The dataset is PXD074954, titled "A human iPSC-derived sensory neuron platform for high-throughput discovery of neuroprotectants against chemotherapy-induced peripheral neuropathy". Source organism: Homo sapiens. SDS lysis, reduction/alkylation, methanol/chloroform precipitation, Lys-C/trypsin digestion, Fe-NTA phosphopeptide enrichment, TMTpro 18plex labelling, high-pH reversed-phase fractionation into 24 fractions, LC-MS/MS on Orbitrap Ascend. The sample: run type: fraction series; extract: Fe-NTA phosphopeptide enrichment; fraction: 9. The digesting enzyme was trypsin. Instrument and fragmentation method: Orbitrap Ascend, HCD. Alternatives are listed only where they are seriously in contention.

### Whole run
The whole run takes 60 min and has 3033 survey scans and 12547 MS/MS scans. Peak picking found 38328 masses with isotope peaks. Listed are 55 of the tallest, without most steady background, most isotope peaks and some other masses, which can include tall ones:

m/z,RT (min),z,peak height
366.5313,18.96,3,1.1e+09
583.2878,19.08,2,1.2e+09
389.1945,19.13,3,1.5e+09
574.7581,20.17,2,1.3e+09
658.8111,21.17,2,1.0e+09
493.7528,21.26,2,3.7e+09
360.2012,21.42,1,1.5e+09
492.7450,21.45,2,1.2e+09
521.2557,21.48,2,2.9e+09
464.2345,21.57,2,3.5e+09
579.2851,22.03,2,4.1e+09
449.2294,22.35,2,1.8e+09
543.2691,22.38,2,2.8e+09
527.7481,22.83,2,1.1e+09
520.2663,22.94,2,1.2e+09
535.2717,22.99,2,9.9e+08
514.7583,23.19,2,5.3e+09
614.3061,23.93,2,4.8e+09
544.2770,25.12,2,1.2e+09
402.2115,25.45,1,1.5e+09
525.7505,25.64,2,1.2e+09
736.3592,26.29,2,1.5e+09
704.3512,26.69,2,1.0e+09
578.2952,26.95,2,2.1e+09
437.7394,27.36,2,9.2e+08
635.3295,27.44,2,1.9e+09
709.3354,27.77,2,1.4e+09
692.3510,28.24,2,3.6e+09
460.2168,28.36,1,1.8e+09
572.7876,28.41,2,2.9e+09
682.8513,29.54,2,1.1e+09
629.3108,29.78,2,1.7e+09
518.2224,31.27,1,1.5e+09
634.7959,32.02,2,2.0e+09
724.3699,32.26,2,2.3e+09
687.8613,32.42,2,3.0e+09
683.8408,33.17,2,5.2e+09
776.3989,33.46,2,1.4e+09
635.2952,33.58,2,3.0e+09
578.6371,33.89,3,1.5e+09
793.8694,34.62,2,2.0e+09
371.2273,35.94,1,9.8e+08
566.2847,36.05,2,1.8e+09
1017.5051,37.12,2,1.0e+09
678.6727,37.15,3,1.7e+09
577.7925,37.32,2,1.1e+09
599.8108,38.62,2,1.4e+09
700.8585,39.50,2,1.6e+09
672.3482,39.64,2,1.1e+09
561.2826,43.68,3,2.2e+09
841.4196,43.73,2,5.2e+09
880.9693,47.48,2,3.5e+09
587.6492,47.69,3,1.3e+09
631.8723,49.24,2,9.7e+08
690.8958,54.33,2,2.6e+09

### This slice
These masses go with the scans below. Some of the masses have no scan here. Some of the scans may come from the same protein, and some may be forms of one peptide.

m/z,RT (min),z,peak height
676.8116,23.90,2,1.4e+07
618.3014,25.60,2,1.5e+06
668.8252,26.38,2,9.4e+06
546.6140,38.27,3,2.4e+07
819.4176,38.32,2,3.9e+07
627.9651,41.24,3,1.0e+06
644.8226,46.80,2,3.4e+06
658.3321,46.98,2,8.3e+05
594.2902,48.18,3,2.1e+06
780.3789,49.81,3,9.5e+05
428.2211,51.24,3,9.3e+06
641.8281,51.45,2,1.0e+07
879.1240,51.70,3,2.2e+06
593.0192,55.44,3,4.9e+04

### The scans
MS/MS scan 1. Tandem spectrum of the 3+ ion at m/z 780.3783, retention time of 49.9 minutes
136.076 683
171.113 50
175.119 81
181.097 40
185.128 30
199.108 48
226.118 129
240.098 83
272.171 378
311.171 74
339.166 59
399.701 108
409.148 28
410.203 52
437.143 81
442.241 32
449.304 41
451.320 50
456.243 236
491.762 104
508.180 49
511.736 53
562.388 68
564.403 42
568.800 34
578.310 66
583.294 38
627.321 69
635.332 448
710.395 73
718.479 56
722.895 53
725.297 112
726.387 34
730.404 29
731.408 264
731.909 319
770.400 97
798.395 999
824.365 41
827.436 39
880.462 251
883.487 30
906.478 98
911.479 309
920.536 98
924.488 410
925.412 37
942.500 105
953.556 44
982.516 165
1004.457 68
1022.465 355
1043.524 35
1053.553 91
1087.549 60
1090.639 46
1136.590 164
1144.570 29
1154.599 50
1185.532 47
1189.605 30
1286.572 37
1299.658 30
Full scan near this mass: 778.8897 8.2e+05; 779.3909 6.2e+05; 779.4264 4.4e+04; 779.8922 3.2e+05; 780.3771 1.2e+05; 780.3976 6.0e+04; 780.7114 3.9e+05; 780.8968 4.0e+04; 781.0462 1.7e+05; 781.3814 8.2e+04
Best match: [TMTpro]-GSEGYLAATYPTVGQTS[Phospho]PR (prob. 0.95); else [TMTpro]-GSEGYLAATYPTVGQT[Phospho]SPR (prob. 0.05)
Labelled peaks for the first candidate:
136.076: imm. Y
171.113: int(PT-28)
175.119: y1
181.097: int(PT-18)
185.128: int(LA)
199.108: int(PT)
272.171: y2
442.241: y4-98
511.736: y9^2+
578.310: b3
627.321: y6-98
635.332: b4
725.297: y6
726.387: y7-98
770.400: a5
798.395: b5
824.365: y7
827.436: y8-98
883.487: a6
911.479: b6
924.488: y9-98
925.412: y8
982.516: b7
1004.457: y9-18
1022.465: y9
1053.553: b8
1087.549: y10-98
1136.590: b9-18
1154.599: b9
1185.532: y10
1286.572: y11
1299.658: b10-18

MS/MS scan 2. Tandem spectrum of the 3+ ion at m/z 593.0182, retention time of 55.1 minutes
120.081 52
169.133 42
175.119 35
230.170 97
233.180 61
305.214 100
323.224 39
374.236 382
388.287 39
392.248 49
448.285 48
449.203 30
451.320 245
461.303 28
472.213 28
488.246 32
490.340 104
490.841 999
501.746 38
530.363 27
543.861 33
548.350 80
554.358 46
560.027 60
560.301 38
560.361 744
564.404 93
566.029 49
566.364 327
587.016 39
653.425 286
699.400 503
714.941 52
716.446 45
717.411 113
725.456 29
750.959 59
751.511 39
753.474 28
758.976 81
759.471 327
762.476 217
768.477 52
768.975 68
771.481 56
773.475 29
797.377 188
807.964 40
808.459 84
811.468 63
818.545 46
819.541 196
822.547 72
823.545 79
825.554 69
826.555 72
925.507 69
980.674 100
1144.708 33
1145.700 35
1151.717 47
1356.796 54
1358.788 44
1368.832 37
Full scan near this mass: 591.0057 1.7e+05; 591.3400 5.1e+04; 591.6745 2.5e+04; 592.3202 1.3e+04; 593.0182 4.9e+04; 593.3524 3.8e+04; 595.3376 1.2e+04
Best match: [TMTpro]-S[Phospho]PLDPK[TMTpro]K[TMTpro] (prob. 0.85)
Labelled peaks:
305.214: tag ion
451.320: y1
472.213: b1
490.841: y3^2+
530.363: int(PK[TMTpro])
548.350: y4^2+
560.361: precursor-98^3+
587.016: precursor-18^3+
653.425: y6^2+
699.400: b4-98
797.377: b4
980.674: y3

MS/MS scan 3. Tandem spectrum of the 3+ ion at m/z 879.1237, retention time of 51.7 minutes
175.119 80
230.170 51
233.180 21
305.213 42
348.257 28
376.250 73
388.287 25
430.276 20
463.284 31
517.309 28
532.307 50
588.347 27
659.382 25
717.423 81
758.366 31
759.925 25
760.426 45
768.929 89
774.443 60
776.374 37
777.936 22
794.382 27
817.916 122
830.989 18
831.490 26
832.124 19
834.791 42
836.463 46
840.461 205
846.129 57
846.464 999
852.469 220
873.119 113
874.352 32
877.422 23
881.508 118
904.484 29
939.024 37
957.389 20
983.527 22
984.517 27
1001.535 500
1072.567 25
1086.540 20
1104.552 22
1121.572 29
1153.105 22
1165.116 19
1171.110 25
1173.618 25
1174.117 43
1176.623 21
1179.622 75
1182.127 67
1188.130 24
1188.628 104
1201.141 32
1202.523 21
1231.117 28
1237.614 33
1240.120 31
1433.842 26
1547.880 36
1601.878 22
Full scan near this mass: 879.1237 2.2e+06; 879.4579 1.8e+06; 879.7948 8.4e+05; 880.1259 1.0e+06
Best match: [TMTpro]-ASS[Phospho]EDTLNK[TMTpro]PGSTAASGVVR (prob. 0.95)
Labelled peaks:
175.119: y1
305.213: tag ion
348.257: a1
376.250: b1
430.276: y4
463.284: b2
517.309: y5
532.307: b3-98
588.347: y6
659.382: y7
717.423: y12^2+
760.426: y8
768.929: b9-98^2+
774.443: y13^2+
776.374: b5-98
817.916: b9^2+
830.989: y14^2+
831.490: y14^2+ 13C
846.464: precursor-98^3+
873.119: precursor-18^3+
874.352: b5
877.422: b6-98
881.508: y15^2+
904.484: y10
939.024: y16^2+
957.389: b6-18
983.527: y11-18
984.517: y11-17
1001.535: y11
1104.552: b8-98
1182.127: b19-98^2+
1202.523: b8
1231.117: b19^2+
1433.842: y12
1547.880: y13

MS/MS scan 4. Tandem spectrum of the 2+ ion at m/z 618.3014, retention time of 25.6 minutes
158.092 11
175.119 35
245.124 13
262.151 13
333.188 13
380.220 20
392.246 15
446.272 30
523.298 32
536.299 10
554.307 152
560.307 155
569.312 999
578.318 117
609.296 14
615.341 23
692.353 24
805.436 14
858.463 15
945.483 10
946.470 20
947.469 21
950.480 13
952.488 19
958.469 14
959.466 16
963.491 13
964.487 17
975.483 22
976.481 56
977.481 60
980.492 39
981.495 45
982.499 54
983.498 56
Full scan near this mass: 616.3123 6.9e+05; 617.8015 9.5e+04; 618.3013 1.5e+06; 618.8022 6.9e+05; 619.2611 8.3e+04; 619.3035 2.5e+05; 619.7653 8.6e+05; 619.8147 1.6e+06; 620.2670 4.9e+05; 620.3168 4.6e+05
Best match: [TMTpro]-SSGSS[Phospho]LASR (prob. 0.50); else [TMTpro]-SSGS[Phospho]SLASR (prob. 0.45)
Labelled peaks for the first candidate:
158.092: y1-17
175.119: y1
245.124: y2-17
262.151: y2
333.188: y3
392.246: b1
446.272: y4
536.299: b3
569.312: precursor-98^2+
609.296: precursor-18^2+
692.353: b5-98
805.436: b6-98

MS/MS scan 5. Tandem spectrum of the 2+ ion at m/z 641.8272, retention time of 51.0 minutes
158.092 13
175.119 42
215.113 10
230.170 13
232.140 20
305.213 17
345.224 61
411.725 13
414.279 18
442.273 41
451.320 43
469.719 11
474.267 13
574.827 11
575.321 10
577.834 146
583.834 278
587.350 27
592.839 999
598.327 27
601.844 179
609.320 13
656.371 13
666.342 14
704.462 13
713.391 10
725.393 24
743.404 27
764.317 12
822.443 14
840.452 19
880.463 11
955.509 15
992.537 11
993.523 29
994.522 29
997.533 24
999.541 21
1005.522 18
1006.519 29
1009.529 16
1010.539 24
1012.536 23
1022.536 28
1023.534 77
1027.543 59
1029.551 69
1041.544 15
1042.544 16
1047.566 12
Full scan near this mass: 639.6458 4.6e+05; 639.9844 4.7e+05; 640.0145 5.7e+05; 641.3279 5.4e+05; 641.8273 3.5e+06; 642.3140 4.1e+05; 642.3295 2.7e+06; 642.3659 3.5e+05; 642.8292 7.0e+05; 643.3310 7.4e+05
Best match: [TMTpro]-HSS[Phospho]LELGR (prob. 0.80); else [TMTpro]-HS[Phospho]SLELGR (prob. 0.15)
Labelled peaks for the first candidate:
158.092: y1-17
175.119: y1
215.113: y2-17
232.140: y2
305.213: tag ion
345.224: y3
414.279: a1
442.273: b1
469.719: b5^2+
474.267: y4
587.350: y5
592.839: precursor-98^2+
598.327: b3-98
656.371: y6-98
743.404: y7-98
840.452: b5-98

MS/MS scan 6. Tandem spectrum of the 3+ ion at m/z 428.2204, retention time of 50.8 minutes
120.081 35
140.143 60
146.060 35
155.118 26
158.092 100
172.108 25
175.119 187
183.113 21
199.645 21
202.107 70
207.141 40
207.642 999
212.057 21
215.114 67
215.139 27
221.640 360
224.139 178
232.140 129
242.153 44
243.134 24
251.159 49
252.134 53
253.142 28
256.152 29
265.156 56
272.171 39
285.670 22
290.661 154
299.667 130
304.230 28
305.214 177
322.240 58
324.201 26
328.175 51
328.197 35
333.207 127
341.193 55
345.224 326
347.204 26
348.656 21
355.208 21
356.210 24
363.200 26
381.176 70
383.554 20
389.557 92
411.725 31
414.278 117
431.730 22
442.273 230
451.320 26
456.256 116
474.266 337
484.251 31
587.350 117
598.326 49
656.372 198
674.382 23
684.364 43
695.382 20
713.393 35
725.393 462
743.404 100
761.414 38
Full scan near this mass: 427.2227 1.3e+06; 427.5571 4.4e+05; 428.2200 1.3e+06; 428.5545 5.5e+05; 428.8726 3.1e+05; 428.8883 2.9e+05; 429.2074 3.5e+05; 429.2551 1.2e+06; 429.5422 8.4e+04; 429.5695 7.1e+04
Best match: [TMTpro]-HSS[Phospho]LELGR (prob. 0.75); else [TMTpro]-HS[Phospho]SLELGR (prob. 0.25)
Labelled peaks for the first candidate:
158.092: y1-17
175.119: y1
215.114: y2-17
215.139: int(LE-28)
221.640: b1^2+
232.140: y2
243.134: int(LE)
256.152: b2-18^2+
265.156: b2^2+
299.667: b3-98^2+
305.214: tag ion
328.197: y3-17
345.224: y3
348.656: b3^2+
356.210: b4-98^2+
414.278: a1
442.273: b1
456.256: y4-18
474.266: y4
587.350: y5
598.326: b3-98
656.372: y6-98
743.404: y7-98

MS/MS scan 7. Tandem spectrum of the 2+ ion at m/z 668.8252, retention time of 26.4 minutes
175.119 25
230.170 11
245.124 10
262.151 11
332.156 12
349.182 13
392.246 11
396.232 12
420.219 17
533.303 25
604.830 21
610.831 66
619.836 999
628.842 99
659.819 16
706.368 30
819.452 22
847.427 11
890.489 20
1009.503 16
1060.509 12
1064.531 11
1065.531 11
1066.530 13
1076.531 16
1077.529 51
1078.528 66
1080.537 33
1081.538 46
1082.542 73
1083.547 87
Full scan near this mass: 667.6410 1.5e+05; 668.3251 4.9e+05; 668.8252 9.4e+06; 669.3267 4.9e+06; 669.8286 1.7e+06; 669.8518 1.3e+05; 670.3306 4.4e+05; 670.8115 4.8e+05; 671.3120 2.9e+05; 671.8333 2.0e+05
Best match: [TMTpro]-SS[Phospho]TGSIASSR (prob. 0.40); else [TMTpro]-SSTGS[Phospho]IASSR (prob. 0.35); else [TMTpro]-SST[Phospho]GSIASSR (prob. 0.20)
Labelled peaks for the first candidate:
175.119: y1
245.124: y2-17
262.151: y2
332.156: y3-17
349.182: y3
392.246: b1
420.219: y4
533.303: y5
619.836: precursor-98^2+
659.819: precursor-18^2+
706.368: b5-98
819.452: b6-98
847.427: y9-98
890.489: b7-98

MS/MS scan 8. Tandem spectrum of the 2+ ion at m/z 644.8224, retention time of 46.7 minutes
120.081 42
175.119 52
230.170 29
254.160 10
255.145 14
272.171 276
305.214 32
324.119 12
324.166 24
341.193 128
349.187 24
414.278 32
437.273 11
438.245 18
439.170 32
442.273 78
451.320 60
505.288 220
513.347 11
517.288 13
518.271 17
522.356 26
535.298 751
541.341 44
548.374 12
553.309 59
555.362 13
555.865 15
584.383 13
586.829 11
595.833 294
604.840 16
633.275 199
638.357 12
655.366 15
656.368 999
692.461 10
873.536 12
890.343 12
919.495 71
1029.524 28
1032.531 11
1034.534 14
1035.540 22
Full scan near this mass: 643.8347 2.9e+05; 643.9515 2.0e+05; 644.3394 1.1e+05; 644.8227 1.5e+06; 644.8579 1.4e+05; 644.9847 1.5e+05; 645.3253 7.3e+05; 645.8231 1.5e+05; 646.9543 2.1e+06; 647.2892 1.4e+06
Best match: [TMTpro]-HVDPPS[Phospho]PR (prob. 0.99)
Labelled peaks:
175.119: y1
254.160: y2-18
255.145: y2-17
272.171: y2
305.214: tag ion
341.193: y3-98
414.278: a1
438.245: y4-98
439.170: y3
442.273: b1
513.347: a2
535.298: y5-98
541.341: b2
595.833: precursor-98^2+
633.275: y5
638.357: b3-18
656.368: b3
919.495: b6-98

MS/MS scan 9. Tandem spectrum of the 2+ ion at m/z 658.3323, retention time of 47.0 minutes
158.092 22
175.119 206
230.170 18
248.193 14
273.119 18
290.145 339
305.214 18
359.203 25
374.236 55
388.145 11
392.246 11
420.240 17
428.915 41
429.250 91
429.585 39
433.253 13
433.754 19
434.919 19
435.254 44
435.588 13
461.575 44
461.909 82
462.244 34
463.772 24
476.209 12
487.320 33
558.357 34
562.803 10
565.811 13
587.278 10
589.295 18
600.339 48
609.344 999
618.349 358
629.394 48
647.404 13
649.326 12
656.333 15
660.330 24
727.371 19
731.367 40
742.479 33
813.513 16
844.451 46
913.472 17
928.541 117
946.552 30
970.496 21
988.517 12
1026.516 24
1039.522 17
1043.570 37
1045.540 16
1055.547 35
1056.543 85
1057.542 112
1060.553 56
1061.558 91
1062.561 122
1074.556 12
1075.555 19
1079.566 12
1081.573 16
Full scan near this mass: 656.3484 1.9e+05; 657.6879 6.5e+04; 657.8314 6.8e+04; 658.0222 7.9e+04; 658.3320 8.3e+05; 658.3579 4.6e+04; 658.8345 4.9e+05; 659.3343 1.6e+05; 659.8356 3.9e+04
Best match: [TMTpro]-S[Phospho]IAALADDR (prob. 0.99)
Labelled peaks:
158.092: y1-17
175.119: y1
273.119: y2-17
290.145: y2
305.214: tag ion
388.145: y3-17
476.209: y4
487.320: b2-98
558.357: b3-98
589.295: y5
609.344: precursor-98^2+
629.394: b4-98
649.326: precursor-18^2+
656.333: b3
660.330: y6
727.371: b4
731.367: y7
742.479: b5-98
813.513: b6-98
844.451: y8
928.541: b7-98
1026.516: b7
1043.570: b8-98

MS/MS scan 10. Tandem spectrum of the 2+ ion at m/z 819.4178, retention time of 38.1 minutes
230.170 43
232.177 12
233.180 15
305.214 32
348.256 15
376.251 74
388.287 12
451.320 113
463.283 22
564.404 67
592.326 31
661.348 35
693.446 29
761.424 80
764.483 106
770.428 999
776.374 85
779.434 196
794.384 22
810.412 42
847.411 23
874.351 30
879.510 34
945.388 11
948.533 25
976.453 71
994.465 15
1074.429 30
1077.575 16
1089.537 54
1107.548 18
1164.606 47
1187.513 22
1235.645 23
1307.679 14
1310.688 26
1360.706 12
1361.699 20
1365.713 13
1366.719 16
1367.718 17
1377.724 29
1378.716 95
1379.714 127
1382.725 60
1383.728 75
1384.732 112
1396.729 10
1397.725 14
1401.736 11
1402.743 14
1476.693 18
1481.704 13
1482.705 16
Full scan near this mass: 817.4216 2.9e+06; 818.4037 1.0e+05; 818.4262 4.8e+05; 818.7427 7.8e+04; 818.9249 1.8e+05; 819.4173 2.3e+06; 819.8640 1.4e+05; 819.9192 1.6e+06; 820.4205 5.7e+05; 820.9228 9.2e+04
Best match: [TMTpro]-ASES[Phospho]DAEIK[TMTpro] (prob. 0.99)
Labelled peaks:
305.214: tag ion
348.256: a1
376.251: b1
451.320: y1
463.283: b2
564.404: y2
592.326: b3
661.348: b4-98
693.446: y3
764.483: y4
770.428: precursor-98^2+
776.374: b5-98
810.412: precursor-18^2+
847.411: b6-98
874.351: b5
879.510: y5
945.388: b6
948.533: y6-98
976.453: b7-98
1074.429: b7
1077.575: y7-98
1089.537: b8-98
1164.606: y8-98
1187.513: b8

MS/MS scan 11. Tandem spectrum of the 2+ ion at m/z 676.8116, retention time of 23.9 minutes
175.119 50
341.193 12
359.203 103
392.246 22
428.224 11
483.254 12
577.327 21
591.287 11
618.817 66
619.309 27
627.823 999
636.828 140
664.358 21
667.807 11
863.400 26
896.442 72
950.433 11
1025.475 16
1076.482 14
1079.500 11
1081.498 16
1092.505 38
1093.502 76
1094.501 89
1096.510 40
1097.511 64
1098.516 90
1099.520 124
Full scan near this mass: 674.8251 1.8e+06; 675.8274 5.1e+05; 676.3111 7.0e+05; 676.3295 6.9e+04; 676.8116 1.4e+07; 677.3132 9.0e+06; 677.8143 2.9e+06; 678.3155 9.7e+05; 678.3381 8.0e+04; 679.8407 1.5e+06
Best match: [TMTpro]-SGQSYS[Phospho]PSR (prob. 0.99)
Labelled peaks:
175.119: y1
341.193: y3-18
359.203: y3
392.246: b1
428.224: y4-98
577.327: b3
591.287: y5-98
627.823: precursor-98^2+
664.358: b4
667.807: precursor-18^2+
863.400: y8-98
896.442: b6-98

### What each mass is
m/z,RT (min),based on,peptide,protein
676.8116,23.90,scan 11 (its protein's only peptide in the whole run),[TMTpro]-SGQSYS[Phospho]PSR,WRNIP1 (rests on one peptide)
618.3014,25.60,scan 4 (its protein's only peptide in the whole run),[TMTpro]-SSGSS[Phospho]LASR (site uncertain),PHF20L1 (rests on one peptide)
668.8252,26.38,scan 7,[TMTpro]-SS[Phospho]TGSIASSR (site uncertain),ADAM22
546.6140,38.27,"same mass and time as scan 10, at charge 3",[TMTpro]-ASES[Phospho]DAEIK[TMTpro],SPECC1
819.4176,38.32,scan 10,[TMTpro]-ASES[Phospho]DAEIK[TMTpro],SPECC1
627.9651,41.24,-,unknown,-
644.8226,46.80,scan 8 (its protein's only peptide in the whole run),[TMTpro]-HVDPPS[Phospho]PR,SPATA6 (rests on one peptide)
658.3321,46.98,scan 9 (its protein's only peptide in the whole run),[TMTpro]-S[Phospho]IAALADDR,STX16 (rests on one peptide)
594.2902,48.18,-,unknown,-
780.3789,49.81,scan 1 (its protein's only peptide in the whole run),[TMTpro]-GSEGYLAATYPTVGQTS[Phospho]PR (site uncertain),NF1 (rests on one peptide)
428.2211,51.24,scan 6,[TMTpro]-HSS[Phospho]LELGR (site uncertain),SHROOM3
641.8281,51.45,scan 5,[TMTpro]-HSS[Phospho]LELGR (site uncertain),SHROOM3
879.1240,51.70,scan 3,[TMTpro]-ASS[Phospho]EDTLNK[TMTpro]PGSTAASGVVR,SPECC1
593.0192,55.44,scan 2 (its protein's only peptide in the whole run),[TMTpro]-S[Phospho]PLDPK[TMTpro]K[TMTpro],ZZZ3 (rests on one peptide)

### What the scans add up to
- Scans 3 and 10: 2 peptides of Cytospin-B (SPECC1, Q5M775). These scans cover residues 53-72 and 651-659 of its 1068 residues.